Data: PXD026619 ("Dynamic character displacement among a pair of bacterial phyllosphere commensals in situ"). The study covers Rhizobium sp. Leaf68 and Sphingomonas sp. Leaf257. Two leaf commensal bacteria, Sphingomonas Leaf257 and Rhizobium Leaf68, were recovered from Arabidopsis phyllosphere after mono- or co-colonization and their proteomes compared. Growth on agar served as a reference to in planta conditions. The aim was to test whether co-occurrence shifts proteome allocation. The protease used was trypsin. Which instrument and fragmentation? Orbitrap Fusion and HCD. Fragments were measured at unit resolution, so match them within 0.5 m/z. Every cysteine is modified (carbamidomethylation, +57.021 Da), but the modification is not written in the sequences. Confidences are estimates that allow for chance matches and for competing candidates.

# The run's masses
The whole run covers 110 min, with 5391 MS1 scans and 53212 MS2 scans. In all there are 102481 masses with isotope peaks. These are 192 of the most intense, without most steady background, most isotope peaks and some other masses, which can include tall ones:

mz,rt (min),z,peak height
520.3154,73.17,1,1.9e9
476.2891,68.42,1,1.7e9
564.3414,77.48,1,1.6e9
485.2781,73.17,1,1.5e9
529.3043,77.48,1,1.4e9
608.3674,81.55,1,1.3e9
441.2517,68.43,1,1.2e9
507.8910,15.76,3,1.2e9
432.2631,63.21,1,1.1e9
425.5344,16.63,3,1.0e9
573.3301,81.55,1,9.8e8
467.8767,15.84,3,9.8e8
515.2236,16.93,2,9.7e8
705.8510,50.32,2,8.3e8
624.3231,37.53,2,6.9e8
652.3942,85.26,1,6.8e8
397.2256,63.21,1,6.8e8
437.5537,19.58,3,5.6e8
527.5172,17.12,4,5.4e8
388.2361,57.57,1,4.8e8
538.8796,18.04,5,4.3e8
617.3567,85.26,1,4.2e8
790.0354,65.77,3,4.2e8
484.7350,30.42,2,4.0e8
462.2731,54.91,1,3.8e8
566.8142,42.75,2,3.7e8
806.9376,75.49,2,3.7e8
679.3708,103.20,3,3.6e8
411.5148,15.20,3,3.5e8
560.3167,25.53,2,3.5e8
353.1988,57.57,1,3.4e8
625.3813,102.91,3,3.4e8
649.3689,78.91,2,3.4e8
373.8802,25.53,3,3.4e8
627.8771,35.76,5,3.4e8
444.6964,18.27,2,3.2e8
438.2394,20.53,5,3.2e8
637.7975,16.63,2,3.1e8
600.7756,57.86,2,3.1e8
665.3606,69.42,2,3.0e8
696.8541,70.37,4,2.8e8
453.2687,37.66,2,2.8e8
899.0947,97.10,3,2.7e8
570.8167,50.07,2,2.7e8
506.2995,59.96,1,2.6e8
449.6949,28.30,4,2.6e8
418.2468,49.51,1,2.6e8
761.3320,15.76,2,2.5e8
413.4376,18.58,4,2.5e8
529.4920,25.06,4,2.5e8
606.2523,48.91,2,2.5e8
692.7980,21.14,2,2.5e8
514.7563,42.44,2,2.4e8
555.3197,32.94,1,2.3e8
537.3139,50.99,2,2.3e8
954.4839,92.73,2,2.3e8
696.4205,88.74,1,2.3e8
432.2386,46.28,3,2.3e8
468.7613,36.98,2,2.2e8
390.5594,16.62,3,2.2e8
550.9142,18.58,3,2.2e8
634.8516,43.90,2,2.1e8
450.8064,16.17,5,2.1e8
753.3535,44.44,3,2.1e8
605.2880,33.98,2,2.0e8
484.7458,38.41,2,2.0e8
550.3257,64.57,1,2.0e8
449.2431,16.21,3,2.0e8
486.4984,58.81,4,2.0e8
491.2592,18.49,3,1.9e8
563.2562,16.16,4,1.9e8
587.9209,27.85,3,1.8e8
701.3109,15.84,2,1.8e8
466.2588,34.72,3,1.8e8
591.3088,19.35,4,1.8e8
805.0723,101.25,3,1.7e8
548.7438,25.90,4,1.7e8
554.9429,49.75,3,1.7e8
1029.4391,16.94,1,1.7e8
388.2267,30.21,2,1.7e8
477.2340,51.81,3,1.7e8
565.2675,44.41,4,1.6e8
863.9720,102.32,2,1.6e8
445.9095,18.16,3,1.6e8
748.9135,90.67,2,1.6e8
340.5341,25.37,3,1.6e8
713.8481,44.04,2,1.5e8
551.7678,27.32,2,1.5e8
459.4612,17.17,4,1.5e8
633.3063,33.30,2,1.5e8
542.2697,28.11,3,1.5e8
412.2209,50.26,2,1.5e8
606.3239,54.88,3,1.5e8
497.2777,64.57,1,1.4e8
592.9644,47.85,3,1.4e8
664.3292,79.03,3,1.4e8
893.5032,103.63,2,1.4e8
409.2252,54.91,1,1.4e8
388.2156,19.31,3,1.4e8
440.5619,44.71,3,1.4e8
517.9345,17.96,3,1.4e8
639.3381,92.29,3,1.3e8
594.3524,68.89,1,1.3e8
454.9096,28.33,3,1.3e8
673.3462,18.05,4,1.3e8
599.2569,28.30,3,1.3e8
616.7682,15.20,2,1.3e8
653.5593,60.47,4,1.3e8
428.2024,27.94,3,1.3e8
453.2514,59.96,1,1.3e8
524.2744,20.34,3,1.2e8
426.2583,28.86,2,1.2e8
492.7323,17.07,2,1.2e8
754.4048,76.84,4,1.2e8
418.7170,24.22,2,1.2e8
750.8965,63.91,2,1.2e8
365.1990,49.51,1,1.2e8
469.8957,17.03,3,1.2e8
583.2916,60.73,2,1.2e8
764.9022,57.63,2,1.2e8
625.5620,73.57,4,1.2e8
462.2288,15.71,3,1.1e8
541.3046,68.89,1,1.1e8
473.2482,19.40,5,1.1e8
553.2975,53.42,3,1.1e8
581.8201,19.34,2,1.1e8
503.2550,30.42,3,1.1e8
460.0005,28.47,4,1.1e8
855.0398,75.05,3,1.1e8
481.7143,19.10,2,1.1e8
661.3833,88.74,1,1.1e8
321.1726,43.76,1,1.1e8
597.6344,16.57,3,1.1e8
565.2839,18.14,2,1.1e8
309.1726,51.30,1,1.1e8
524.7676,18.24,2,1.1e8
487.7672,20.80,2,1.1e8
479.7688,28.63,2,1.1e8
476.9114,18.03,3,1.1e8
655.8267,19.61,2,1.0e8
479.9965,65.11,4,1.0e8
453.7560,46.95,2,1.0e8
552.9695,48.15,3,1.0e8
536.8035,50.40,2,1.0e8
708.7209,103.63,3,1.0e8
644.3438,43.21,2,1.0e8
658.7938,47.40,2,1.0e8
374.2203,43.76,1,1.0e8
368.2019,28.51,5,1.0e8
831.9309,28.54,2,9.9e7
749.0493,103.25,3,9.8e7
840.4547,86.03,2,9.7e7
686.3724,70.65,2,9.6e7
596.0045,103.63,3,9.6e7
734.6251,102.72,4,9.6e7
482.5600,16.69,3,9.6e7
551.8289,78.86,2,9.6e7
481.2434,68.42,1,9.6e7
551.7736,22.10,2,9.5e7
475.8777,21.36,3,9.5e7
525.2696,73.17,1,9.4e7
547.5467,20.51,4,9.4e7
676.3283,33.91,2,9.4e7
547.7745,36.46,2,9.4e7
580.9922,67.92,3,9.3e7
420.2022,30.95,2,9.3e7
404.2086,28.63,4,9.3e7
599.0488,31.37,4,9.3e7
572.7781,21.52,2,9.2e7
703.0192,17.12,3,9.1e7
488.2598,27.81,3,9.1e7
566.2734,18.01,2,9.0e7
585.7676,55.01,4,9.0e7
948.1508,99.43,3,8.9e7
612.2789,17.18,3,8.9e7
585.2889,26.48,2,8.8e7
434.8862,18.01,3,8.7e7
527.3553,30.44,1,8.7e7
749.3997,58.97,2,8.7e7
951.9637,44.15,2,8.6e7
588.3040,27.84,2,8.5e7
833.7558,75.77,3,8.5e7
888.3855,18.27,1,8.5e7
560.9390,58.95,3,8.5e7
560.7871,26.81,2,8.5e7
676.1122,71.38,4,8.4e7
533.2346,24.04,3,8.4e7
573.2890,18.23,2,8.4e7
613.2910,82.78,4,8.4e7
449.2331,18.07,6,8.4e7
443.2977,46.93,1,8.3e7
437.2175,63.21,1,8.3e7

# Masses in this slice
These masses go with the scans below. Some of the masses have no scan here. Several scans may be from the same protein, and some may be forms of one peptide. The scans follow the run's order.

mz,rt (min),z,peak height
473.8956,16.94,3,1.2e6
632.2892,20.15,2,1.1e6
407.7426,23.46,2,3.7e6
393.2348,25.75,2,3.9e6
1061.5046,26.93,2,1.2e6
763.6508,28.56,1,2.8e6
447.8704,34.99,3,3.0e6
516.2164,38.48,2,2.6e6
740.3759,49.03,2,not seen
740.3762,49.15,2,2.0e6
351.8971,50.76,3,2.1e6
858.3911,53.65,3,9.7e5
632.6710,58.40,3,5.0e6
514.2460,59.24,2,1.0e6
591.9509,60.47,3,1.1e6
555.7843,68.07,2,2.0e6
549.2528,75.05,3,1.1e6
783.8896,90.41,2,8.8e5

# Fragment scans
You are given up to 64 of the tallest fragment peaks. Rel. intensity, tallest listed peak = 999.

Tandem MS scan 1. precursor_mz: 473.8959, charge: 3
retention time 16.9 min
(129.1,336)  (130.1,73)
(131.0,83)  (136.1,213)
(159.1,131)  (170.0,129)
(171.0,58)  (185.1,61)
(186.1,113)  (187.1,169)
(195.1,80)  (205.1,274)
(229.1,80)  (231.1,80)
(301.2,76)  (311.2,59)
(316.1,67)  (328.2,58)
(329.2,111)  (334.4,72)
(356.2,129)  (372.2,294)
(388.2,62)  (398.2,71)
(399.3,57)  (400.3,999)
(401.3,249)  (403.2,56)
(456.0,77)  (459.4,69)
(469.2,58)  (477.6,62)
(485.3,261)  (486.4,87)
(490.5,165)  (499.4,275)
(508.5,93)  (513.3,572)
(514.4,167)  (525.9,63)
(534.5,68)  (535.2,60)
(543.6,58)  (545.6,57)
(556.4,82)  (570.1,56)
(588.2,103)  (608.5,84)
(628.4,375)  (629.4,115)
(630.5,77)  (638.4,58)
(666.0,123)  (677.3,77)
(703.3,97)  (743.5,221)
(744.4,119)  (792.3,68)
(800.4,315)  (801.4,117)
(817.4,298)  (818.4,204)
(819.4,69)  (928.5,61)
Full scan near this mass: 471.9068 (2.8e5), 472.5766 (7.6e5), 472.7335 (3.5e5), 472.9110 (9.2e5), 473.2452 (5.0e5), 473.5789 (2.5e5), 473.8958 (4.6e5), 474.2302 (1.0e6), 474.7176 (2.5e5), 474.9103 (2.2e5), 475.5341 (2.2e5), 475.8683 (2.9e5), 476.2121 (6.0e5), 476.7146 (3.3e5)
Labelled peaks: 205.1 -> y2, 677.3 -> y7, 792.3 -> y8, 329.2 -> b3, 400.3 -> b4, 513.3 -> b5, 628.4 -> b6, 743.5 -> b7, 800.4 -> b8, 928.5 -> b9, 508.5 -> b10^2+, 608.5 -> b12^2+, 666.0 -> b13^2+, 187.1 -> y2-H2O, 316.1 -> y3-H2O, 499.4 -> b10-H2O^2+, 129.1 -> a1, 301.2 -> a3, 485.3 -> a5, 372.2 -> b7^2+ or a4, 401.3 -> b4 isotope, 514.4 -> b5 isotope, 629.4 -> b6 isotope, 744.4 -> b7 isotope, 801.4 -> b8 isotope
Possible identities:
1. RATALDDGKSAEDA (0.99)
From: Glutathione S-transferase family protein (N4G62_16115, A0ABU5LV17, Sphingomonas sanguinis)

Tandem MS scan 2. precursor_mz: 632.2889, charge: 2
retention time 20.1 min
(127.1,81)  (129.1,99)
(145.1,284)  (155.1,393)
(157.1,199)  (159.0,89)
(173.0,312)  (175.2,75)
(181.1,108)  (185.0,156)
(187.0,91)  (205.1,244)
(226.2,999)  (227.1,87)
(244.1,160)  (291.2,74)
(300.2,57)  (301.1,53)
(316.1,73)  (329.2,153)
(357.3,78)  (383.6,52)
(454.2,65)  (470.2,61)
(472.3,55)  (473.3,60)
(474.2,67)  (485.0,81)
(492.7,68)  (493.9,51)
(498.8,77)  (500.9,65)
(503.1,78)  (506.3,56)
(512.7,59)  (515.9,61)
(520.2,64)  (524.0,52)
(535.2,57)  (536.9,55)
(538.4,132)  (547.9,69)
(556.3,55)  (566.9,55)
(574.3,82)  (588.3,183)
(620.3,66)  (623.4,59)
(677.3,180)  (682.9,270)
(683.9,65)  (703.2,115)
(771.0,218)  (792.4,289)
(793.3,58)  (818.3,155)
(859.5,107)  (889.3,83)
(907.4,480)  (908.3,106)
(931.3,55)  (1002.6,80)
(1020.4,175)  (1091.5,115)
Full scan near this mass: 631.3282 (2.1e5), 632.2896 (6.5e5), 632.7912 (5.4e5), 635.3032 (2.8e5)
Against scan 1, this peptide measures about 156.10 Da lighter. The peaks in common include scan 1's y2, y7 and y8. Shifted by that mass: scan 1's b3 to 173.0 (b2 here), b4 to 244.1 (b3 here), b5 to 357.3 (b4 here), b6 to 472.3 (b5 here).
Labelled peaks: 205.1 -> y2, 620.3 -> y6, 677.3 -> y7, 792.4 -> y8, 907.4 -> y9, 1020.4 -> y10, 1091.5 -> y11, 173.0 -> b2, 244.1 -> b3, 357.3 -> b4, 472.3 -> b5, 859.5 -> b9, 187.0 -> y2-H2O, 316.1 -> y3-H2O, 474.2 -> y5-H2O, 889.3 -> y9-H2O, 155.1 -> b2-H2O, 226.2 -> b3-H2O, 145.1 -> a2, 329.2 -> a4, 623.4 -> p-H2O^2+, 793.3 -> y8 isotope, 908.3 -> y9 isotope
Possible identities:
1. ATALDDGKSAEDA (0.99)
From: Glutathione S-transferase family protein (N4G62_16115, A0ABU5LV17, Sphingomonas sanguinis)

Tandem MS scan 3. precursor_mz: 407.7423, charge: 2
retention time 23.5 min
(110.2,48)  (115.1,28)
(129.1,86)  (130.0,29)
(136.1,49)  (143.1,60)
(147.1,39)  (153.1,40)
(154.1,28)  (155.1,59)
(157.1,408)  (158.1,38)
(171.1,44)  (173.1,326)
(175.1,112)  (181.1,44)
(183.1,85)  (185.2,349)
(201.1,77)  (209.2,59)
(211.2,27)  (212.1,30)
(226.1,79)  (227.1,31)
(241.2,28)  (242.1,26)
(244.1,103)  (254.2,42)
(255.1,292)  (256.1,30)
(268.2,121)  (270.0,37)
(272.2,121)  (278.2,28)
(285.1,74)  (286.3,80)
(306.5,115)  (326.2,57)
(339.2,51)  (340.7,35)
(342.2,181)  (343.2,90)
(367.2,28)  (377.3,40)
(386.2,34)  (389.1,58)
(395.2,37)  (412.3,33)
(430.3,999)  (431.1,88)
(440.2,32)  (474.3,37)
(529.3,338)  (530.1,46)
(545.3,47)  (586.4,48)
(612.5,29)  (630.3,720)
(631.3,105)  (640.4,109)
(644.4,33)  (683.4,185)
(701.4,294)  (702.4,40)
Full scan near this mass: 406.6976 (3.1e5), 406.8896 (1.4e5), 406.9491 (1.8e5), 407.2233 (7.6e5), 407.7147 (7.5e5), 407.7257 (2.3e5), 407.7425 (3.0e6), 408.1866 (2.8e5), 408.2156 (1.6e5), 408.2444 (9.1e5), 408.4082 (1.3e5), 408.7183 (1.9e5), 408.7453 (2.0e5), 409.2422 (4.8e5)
Labelled peaks: 175.1 -> y1, 272.2 -> y2, 343.2 -> y3, 430.3 -> y4, 529.3 -> y5, 630.3 -> y6, 701.4 -> y7, 185.2 -> b2, 286.3 -> b3, 640.4 -> b7, 255.1 -> y2-NH3, 326.2 -> y3-NH3, 412.3 -> y4-H2O, 683.4 -> y7-H2O, 342.2 -> y7-H2O^2+, 268.2 -> b3-H2O, 367.2 -> b4-H2O, 157.1 -> a2, 431.1 -> y4 isotope, 530.1 -> y5 isotope, 631.3 -> y6 isotope, 702.4 -> y7 isotope
Possible identities:
1. IATVSAPR (0.99)
From: Indole-3-glycerol phosphate synthase (trpC, A0A7Y7QS37, Sphingomonas sanguinis)

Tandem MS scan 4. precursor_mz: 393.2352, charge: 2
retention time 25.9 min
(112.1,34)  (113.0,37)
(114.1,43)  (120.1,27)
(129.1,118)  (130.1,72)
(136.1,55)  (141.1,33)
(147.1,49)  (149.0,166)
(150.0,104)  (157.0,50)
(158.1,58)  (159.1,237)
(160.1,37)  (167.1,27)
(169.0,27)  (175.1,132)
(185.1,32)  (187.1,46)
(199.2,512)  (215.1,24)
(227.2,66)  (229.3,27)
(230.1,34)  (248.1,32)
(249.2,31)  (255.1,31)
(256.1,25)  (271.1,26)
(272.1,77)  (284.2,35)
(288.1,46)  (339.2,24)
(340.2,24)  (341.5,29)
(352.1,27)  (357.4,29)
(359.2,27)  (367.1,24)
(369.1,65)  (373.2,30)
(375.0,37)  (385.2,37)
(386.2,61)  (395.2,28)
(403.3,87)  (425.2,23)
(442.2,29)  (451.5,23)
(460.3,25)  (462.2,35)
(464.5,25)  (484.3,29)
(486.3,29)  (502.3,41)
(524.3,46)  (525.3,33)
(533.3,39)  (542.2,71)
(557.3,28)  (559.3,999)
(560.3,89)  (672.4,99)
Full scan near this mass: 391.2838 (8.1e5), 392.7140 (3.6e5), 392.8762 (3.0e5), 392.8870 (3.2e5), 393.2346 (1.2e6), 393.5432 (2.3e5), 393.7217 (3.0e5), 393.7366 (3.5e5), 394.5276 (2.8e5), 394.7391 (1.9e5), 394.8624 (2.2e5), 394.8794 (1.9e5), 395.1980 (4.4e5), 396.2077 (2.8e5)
Labelled peaks: 175.1 -> y1, 403.3 -> y3, 502.3 -> y4, 559.3 -> y5, 672.4 -> y6, 227.2 -> b2, 284.2 -> b3, 158.1 -> y1-NH3, 272.1 -> y2-NH3, 386.2 -> y3-NH3, 542.2 -> y5-NH3, 199.2 -> a2, 560.3 -> y5 isotope
Possible identities:
1. LIGVNNR (0.98)
From: Indole-3-glycerol phosphate synthase (trpC, A0A7Y7QS37, Sphingomonas sanguinis)

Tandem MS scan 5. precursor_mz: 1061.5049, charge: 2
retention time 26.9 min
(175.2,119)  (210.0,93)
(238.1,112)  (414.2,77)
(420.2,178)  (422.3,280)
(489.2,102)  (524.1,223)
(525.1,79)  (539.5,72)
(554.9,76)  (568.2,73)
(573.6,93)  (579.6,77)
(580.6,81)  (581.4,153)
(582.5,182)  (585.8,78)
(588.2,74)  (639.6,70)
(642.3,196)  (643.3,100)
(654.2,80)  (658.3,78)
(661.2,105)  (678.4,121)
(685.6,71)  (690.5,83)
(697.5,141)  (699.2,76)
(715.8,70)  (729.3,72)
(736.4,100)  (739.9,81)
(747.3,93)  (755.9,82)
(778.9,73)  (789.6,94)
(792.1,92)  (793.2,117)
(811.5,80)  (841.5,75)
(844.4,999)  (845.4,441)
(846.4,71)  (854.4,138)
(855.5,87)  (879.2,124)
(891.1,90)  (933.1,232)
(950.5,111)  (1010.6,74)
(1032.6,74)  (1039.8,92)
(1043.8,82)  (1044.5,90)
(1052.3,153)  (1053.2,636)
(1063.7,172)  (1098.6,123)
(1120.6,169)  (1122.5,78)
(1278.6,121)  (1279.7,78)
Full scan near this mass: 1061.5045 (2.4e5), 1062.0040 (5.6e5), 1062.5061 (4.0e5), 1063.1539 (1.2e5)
Labelled peaks: none made
Possible identities: unidentified

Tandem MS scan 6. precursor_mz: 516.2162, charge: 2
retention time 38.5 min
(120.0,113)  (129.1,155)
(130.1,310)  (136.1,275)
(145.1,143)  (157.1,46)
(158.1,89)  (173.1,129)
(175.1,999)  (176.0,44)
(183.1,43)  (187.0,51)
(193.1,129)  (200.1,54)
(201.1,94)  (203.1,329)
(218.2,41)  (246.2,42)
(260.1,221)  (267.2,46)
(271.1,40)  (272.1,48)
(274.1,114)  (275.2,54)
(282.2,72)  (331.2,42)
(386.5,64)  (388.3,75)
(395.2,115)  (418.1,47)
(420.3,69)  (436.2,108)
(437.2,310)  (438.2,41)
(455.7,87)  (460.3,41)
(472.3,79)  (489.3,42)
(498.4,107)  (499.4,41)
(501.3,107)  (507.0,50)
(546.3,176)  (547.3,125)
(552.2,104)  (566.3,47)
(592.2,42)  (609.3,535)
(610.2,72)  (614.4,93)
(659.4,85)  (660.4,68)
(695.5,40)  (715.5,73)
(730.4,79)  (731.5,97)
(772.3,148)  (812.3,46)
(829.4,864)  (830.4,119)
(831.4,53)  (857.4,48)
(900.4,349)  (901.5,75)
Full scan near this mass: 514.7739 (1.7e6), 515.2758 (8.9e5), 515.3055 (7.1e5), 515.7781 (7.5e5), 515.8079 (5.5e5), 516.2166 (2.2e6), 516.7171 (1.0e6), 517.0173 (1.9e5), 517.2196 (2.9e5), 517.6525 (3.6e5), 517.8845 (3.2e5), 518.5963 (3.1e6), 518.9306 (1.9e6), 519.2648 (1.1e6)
Labelled peaks: 437.2 -> y3, 552.2 -> y4, 609.3 -> y5, 772.3 -> y6, 829.4 -> y7, 900.4 -> y8, 203.1 -> b2, 260.1 -> b3, 857.4 -> b8, 157.1 -> y1-H2O, 158.1 -> y1-NH3, 272.1 -> y2-H2O, 592.2 -> y5-NH3, 812.3 -> y7-NH3, 395.2 -> a4, 175.1 -> y1 or a2, 120.0 -> imm(F), 136.1 -> imm(Y), 438.2 -> y3 isotope, 610.2 -> y5 isotope, 830.4 -> y7 isotope, 901.5 -> y8 isotope
Possible identities:
1. MAGYGDFDR (0.99)
From: Glutathione S-transferase family protein (N4G62_16115, A0ABU5LV17, Sphingomonas sanguinis)

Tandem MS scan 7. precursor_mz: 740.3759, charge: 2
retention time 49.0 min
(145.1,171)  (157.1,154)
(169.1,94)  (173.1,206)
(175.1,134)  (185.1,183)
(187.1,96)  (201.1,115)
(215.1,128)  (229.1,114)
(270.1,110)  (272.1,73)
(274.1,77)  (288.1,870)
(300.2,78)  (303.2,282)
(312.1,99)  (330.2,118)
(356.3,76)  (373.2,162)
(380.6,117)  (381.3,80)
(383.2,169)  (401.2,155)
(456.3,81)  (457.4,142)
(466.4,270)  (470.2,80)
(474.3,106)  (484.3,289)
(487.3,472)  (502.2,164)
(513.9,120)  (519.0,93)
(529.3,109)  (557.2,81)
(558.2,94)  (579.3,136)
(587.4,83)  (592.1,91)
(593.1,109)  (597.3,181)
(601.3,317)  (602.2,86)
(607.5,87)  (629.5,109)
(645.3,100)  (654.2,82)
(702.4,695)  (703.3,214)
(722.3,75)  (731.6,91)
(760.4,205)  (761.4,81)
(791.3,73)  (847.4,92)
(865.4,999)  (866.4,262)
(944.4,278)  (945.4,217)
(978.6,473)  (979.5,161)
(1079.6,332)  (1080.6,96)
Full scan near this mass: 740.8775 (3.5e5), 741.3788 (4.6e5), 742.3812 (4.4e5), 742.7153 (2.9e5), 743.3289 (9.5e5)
Labelled peaks: 175.1 -> y1, 487.3 -> y4, 601.3 -> y5, 702.4 -> y6, 865.4 -> y7, 978.6 -> y8, 1079.6 -> y9, 173.1 -> b2, 288.1 -> b3, 401.2 -> b4, 502.2 -> b5, 157.1 -> y1-H2O, 470.2 -> y4-NH3, 847.4 -> y7-H2O, 270.1 -> b3-H2O, 383.2 -> b4-H2O, 484.3 -> b5-H2O, 760.4 -> b7-H2O, 145.1 -> a2, 373.2 -> a4, 474.3 -> a5, 587.4 -> a6, 597.3 -> b6-H2O or y10^2+, 731.6 -> p-H2O^2+, 602.2 -> y5 isotope, 703.3 -> y6 isotope, 761.4 -> b7-H2O isotope, 866.4 -> y7 isotope, 979.5 -> y8 isotope, 1080.6 -> y9 isotope
Possible identities:
1. TADLTLYTNPQSR (0.99)
From: Glutathione S-transferase family protein (N4G62_16115, A0ABU5LV17, Sphingomonas sanguinis)

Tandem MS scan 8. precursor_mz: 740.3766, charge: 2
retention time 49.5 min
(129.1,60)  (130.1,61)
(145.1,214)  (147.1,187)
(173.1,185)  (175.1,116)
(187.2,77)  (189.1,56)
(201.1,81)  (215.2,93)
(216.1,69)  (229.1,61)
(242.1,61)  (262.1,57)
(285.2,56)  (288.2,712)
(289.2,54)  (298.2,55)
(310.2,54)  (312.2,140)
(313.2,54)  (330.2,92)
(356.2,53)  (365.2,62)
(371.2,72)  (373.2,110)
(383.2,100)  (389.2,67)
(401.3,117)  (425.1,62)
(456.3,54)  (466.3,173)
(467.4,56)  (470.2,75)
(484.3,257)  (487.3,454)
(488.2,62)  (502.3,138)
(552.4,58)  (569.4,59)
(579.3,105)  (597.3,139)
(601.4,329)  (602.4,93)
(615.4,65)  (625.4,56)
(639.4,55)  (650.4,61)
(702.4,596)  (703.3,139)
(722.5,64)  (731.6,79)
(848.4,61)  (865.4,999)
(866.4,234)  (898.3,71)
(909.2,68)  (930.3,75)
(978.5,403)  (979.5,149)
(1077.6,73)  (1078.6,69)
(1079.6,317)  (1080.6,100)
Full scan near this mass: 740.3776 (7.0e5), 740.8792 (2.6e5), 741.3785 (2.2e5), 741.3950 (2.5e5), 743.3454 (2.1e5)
The same precursor as scan 7 and at about the same time. Recurring here: scan 7's b5, y1, y4, y5, y6, y7, y8 and y9.
Labelled peaks: 175.1 -> y1, 262.1 -> y2, 487.3 -> y4, 601.4 -> y5, 702.4 -> y6, 865.4 -> y7, 978.5 -> y8, 1079.6 -> y9, 173.1 -> b2, 288.2 -> b3, 401.3 -> b4, 502.3 -> b5, 615.4 -> b6, 470.2 -> y4-NH3, 848.4 -> y7-NH3, 383.2 -> b4-H2O, 484.3 -> b5-H2O, 597.3 -> b6-H2O, 145.1 -> a2, 373.2 -> y3-NH3 or a4, 731.6 -> p-H2O^2+, 488.2 -> y4 isotope, 602.4 -> y5 isotope, 703.3 -> y6 isotope, 866.4 -> y7 isotope, 979.5 -> y8 isotope, 1080.6 -> y9 isotope
Possible identities:
1. TADLTLYTNPQSR (0.99)
From: Glutathione S-transferase family protein (N4G62_16115, A0ABU5LV17, Sphingomonas sanguinis)

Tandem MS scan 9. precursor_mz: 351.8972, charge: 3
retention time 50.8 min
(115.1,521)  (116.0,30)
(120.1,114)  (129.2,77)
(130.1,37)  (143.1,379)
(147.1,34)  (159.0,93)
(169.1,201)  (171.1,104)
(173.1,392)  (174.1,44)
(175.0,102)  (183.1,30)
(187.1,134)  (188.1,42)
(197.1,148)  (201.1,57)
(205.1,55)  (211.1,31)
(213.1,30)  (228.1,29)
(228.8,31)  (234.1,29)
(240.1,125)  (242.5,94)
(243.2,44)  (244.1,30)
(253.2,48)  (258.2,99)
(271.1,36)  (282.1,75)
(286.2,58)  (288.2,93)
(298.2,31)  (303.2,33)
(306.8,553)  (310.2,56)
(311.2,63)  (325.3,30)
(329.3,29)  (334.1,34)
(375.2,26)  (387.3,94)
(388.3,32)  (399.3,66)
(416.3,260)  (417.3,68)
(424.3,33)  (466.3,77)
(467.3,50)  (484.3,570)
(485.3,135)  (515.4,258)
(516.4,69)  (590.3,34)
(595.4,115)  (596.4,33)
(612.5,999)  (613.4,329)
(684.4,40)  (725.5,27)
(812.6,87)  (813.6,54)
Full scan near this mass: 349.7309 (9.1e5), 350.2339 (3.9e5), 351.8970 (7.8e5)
Labelled peaks: 147.1 -> y1, 303.2 -> y2, 416.3 -> y3, 515.4 -> y4, 258.2 -> y4^2+, 612.5 -> y5, 306.8 -> y5^2+, 725.5 -> y6, 242.5 -> y6^3+, 812.6 -> y7, 143.1 -> b2, 329.3 -> b4, 129.2 -> y1-H2O, 286.2 -> y2-NH3, 399.3 -> y3-NH3, 595.4 -> y5-NH3, 424.3 -> b5-H2O, 115.1 -> a2, 417.3 -> y3 isotope, 516.4 -> y4 isotope, 596.4 -> y5-NH3 isotope, 613.4 -> y5 isotope, 813.6 -> y7 isotope
Possible identities:
1. AAVSIPVLRK (0.99)
From: Indole-3-glycerol phosphate synthase (trpC, A0A7Y7QS37, Sphingomonas sanguinis)

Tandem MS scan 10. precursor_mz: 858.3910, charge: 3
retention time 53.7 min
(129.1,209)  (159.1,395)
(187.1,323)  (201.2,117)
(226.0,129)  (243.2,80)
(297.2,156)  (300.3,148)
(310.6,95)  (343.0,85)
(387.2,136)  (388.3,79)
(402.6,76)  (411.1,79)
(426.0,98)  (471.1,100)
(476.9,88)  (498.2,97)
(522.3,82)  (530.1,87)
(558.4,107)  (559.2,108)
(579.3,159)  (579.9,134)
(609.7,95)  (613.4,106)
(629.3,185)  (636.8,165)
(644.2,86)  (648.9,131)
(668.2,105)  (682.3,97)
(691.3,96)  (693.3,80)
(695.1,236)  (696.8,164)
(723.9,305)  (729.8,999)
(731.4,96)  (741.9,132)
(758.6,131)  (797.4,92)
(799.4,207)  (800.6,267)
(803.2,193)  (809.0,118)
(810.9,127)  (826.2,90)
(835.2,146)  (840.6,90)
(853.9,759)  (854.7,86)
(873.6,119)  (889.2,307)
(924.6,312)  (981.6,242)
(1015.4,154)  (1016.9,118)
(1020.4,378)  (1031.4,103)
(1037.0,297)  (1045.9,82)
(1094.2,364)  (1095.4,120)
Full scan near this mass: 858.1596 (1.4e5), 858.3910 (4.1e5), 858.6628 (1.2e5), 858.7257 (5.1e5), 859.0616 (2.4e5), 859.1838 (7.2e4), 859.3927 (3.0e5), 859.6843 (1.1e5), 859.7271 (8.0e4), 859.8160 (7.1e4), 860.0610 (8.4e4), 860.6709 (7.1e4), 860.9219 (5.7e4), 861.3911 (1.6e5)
Labelled peaks: none made
Possible identities: no reliable match

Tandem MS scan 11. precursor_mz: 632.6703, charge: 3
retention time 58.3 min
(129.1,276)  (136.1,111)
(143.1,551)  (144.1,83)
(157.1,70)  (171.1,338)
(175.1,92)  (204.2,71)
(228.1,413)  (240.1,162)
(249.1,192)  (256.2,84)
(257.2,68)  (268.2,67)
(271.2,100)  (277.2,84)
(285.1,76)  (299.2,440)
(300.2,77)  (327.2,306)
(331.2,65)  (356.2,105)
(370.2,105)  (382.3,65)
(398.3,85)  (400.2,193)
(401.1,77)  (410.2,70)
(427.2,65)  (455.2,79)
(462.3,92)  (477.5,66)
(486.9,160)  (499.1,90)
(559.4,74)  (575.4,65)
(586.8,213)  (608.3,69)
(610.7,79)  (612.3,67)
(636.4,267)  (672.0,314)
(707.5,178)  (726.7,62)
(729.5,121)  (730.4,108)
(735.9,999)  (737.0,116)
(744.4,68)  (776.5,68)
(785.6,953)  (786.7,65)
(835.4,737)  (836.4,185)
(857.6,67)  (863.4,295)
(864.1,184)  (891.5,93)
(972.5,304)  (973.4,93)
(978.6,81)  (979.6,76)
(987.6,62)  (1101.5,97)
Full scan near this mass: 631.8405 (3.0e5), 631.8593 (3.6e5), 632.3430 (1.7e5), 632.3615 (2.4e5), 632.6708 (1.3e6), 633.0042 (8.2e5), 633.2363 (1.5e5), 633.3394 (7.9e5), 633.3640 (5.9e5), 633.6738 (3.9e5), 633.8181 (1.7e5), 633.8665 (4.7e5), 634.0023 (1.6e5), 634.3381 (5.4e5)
Labelled peaks: 175.1 -> y1, 462.3 -> y4, 575.4 -> y5, 835.4 -> y7, 972.5 -> y8, 486.9 -> y8^2+, 1101.5 -> y9, 586.8 -> y10^2+, 636.4 -> y11^2+, 672.0 -> y12^2+, 707.5 -> y13^2+, 735.9 -> y14^2+, 785.6 -> y15^2+, 863.4 -> y17^2+, 171.1 -> b2, 228.1 -> b3, 327.2 -> b4, 157.1 -> y1-H2O, 776.5 -> y15-H2O^2+, 143.1 -> a2, 299.2 -> a4, 398.3 -> b10^2+ or a5, 136.1 -> imm(Y), 836.4 -> y7 isotope, 973.4 -> y8 isotope
Possible identities:
1. AVGVVGAAVAEHPYITGER (0.99)
From: Glutathione S-transferase family protein (N4G62_16115, A0ABU5LV17, Sphingomonas sanguinis)

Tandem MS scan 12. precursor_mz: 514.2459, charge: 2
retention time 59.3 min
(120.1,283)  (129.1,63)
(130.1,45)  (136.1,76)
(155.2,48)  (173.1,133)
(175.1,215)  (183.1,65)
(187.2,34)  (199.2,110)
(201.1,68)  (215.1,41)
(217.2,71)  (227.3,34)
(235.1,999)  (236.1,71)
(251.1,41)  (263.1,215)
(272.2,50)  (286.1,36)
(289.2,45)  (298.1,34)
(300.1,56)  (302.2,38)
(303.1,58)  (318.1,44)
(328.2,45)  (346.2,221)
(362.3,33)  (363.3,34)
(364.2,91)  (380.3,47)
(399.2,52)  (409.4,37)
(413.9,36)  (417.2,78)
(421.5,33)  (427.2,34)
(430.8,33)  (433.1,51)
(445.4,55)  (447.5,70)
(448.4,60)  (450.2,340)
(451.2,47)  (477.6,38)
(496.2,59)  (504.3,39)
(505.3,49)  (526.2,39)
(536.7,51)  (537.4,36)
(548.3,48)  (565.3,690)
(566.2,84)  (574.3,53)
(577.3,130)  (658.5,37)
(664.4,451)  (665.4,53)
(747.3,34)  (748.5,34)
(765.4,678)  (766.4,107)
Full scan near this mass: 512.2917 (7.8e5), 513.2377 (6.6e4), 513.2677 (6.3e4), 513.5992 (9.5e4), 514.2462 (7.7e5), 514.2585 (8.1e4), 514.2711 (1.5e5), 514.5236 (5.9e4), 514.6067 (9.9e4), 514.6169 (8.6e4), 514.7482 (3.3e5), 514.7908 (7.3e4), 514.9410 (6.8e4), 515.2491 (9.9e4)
Labelled peaks: 175.1 -> y1, 303.1 -> y2, 450.2 -> y3, 565.3 -> y4, 664.4 -> y5, 765.4 -> y6, 263.1 -> b2, 364.2 -> b3, 747.3 -> y6-H2O, 346.2 -> b3-H2O, 235.1 -> a2, 120.1 -> imm(F), 451.2 -> y3 isotope, 566.2 -> y4 isotope, 665.4 -> y5 isotope, 766.4 -> y6 isotope
Possible identities:
1. DFTVDFQR (0.99)
From: a variant or close relative of Indole-3-glycerol phosphate synthase (trpC, A0A7Y7QS37, Sphingomonas sanguinis)

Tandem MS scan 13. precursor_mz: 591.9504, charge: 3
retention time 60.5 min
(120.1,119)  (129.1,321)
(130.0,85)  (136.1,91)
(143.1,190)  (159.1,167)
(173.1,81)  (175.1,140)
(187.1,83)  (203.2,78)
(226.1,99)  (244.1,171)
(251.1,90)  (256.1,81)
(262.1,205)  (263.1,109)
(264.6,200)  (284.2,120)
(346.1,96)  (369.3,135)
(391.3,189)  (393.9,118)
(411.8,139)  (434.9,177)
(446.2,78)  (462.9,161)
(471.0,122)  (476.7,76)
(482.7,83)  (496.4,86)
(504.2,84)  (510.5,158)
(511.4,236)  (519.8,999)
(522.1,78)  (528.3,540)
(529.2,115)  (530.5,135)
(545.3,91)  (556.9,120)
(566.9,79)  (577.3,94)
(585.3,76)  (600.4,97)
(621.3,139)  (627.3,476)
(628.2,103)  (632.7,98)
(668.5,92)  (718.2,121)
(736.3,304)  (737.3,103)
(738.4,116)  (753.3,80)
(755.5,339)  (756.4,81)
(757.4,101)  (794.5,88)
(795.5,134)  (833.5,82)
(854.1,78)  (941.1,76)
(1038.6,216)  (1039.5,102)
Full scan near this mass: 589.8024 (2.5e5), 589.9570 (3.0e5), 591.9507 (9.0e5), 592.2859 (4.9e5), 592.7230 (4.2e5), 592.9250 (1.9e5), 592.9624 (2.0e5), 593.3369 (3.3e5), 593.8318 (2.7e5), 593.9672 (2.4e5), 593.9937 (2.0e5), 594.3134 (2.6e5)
Labelled peaks: 175.1 -> y1, 262.1 -> y2, 528.3 -> y4, 264.6 -> y4^2+, 627.3 -> y5, 755.5 -> y6, 1038.6 -> y8, 519.8 -> y8^2+, 577.3 -> y9^2+, 244.1 -> b2, 522.1 -> b4, 621.3 -> b5, 736.3 -> b6, 833.5 -> b7, 510.5 -> b8^2+, 226.1 -> b2-H2O, 391.3 -> y3 or b3, 120.1 -> imm(F), 159.1 -> imm(W), 529.2 -> y4 isotope, 628.2 -> y5 isotope, 756.4 -> y6 isotope, 1039.5 -> y8 isotope
Possible identities:
1. KDFMVDPWQVHESR (0.99)
From: Indole-3-glycerol phosphate synthase (trpC, A0A7Y7QS37, Sphingomonas sanguinis)

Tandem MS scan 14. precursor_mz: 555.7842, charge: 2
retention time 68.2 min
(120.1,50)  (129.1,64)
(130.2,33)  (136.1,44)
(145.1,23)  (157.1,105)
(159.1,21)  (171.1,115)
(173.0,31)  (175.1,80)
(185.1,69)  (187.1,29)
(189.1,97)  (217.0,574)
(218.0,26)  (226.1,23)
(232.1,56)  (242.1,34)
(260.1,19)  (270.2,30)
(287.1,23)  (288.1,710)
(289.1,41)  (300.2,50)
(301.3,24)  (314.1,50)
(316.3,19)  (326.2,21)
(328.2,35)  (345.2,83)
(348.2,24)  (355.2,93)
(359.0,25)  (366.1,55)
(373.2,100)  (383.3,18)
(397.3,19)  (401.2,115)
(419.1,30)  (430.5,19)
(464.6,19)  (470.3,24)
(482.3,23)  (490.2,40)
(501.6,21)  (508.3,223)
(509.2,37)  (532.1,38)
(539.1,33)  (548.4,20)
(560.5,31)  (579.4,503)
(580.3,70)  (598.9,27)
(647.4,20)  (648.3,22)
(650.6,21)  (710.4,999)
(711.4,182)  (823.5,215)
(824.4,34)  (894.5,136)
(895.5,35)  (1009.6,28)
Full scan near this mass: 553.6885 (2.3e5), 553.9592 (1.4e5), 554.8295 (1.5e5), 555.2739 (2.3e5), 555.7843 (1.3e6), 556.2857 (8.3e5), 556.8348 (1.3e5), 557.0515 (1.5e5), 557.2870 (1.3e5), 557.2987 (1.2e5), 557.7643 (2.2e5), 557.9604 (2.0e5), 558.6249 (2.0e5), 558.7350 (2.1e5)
Labelled peaks: 175.1 -> y1, 232.1 -> y2, 345.2 -> y3, 508.3 -> y4, 579.4 -> y5, 710.4 -> y6, 823.5 -> y7, 894.5 -> y8, 1009.6 -> y9, 217.0 -> b2, 288.1 -> b3, 401.2 -> b4, 157.1 -> y1-H2O, 328.2 -> y3-NH3, 490.2 -> y4-H2O, 270.2 -> b3-H2O, 383.3 -> b4-H2O, 189.1 -> a2, 260.1 -> a3, 373.2 -> a4, 136.1 -> imm(Y), 509.2 -> y4 isotope, 580.3 -> y5 isotope, 711.4 -> y6 isotope, 824.4 -> y7 isotope, 895.5 -> y8 isotope
Possible identities:
1. TDAIMAYIGR (0.99)
From: a variant or close relative of Glutathione S-transferase family protein (N4G62_16115, A0ABU5LV17, Sphingomonas sanguinis)

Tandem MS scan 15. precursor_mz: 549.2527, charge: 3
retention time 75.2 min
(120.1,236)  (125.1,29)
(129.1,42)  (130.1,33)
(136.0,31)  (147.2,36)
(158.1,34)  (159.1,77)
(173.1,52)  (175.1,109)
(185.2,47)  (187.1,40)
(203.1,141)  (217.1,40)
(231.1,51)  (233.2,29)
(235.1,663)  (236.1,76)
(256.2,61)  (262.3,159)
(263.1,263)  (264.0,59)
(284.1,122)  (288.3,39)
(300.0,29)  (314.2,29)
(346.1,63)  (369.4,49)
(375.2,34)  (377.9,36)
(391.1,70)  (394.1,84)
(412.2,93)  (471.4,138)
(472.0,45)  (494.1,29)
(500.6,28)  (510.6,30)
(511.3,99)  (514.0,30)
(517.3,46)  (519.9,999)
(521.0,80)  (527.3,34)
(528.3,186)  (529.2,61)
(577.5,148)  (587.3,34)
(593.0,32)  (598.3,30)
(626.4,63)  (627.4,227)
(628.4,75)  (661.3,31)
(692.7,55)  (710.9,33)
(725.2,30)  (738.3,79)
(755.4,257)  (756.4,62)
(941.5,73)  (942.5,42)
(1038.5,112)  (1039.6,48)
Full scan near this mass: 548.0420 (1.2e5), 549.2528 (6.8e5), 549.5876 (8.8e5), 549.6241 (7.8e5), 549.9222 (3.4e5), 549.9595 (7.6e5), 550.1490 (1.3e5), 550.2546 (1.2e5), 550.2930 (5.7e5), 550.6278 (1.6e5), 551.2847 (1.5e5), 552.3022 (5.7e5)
Compared with scan 13, the neutral mass is about 128.09 Da lighter. Shared peaks include that scan's y1, y2, y4, y5, y6, y8, y8^2+ and y9^2+. Shifted by that mass: that scan's b4 to 394.1 (b3 here).
Labelled peaks: 175.1 -> y1, 262.3 -> y2, 528.3 -> y4, 627.4 -> y5, 755.4 -> y6, 941.5 -> y7, 471.4 -> y7^2+, 1038.5 -> y8, 519.9 -> y8^2+, 577.5 -> y9^2+, 263.1 -> b2, 394.1 -> b3, 158.1 -> y1-NH3, 235.1 -> a2, 120.1 -> imm(F), 159.1 -> imm(W), 529.2 -> y4 isotope, 756.4 -> y6 isotope, 942.5 -> y7 isotope, 1039.6 -> y8 isotope
Possible identities:
1. DFMVDPWQVHESR (0.99)
From: Indole-3-glycerol phosphate synthase (trpC, A0A7Y7QS37, Sphingomonas sanguinis)

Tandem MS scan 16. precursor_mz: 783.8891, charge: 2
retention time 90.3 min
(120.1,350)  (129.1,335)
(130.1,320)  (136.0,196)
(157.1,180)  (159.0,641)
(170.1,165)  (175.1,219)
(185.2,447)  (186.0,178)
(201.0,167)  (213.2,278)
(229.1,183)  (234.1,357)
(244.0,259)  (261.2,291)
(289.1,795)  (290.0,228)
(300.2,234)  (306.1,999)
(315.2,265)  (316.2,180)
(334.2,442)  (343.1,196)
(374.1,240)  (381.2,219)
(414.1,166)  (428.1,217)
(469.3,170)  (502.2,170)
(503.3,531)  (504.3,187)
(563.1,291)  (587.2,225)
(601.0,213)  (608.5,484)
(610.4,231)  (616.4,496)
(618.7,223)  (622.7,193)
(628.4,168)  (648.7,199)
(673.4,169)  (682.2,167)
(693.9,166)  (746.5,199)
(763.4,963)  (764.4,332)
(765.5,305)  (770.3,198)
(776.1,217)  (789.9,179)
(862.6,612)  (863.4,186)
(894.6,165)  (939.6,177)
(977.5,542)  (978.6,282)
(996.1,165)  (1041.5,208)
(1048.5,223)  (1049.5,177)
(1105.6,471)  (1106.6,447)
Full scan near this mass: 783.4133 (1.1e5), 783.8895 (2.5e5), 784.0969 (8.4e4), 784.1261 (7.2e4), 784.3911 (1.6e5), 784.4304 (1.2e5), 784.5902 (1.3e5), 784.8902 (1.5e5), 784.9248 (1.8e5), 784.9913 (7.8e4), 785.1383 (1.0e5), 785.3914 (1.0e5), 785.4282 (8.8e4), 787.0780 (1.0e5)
Labelled peaks: 175.1 -> y1, 374.1 -> y3, 503.3 -> y4, 616.4 -> y5, 763.4 -> y6, 862.6 -> y7, 977.5 -> y8, 1048.5 -> y9, 1105.6 -> y10, 334.2 -> b2, 157.1 -> y1-H2O, 502.2 -> b4-NH3, 306.1 -> a2, 120.1 -> imm(F), 504.3 -> y4 isotope, 764.4 -> y6 isotope, 863.4 -> y7 isotope, 978.6 -> y8 isotope, 1049.5 -> y9 isotope
Possible identities:
1. WFQGADVFLEQAR (0.99)
From: Indole-3-glycerol phosphate synthase (trpC, A0A7Y7QS37, Sphingomonas sanguinis)

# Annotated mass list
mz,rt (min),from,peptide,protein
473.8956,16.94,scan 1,RATALDDGKSAEDA,Glutathione S-transferase family protein (A0ABU5LV17)
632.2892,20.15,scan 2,ATALDDGKSAEDA,Glutathione S-transferase family protein (A0ABU5LV17)
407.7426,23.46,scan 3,IATVSAPR,trpC
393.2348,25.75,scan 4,LIGVNNR,trpC
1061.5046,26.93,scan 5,not assigned,-
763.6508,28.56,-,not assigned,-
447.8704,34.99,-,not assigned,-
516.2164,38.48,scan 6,MAGYGDFDR,Glutathione S-transferase family protein (A0ABU5LV17)
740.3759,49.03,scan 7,TADLTLYTNPQSR,Glutathione S-transferase family protein (A0ABU5LV17)
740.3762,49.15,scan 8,TADLTLYTNPQSR,Glutathione S-transferase family protein (A0ABU5LV17)
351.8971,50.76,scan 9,AAVSIPVLRK,trpC
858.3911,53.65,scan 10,not assigned,-
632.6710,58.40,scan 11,AVGVVGAAVAEHPYITGER,Glutathione S-transferase family protein (A0ABU5LV17)
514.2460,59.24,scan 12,DFTVDFQR,a variant or close relative of trpC
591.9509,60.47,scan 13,KDFMVDPWQVHESR,trpC
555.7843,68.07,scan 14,TDAIMAYIGR,a variant or close relative of Glutathione S-transferase family protein (A0ABU5LV17)
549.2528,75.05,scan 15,DFMVDPWQVHESR,trpC
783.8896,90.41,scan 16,WFQGADVFLEQAR,trpC

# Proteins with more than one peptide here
- Scans 1, 2, 6, 7, 8, 11 and 14: 6 peptides of Glutathione S-transferase family protein (N4G62_16115, A0ABU5LV17, Sphingomonas sanguinis) or of its close relatives.
- Scans 3, 4, 9, 12, 13, 15 and 16: 7 peptides of Indole-3-glycerol phosphate synthase (trpC, A0A7Y7QS37, Sphingomonas sanguinis) or of its close relatives.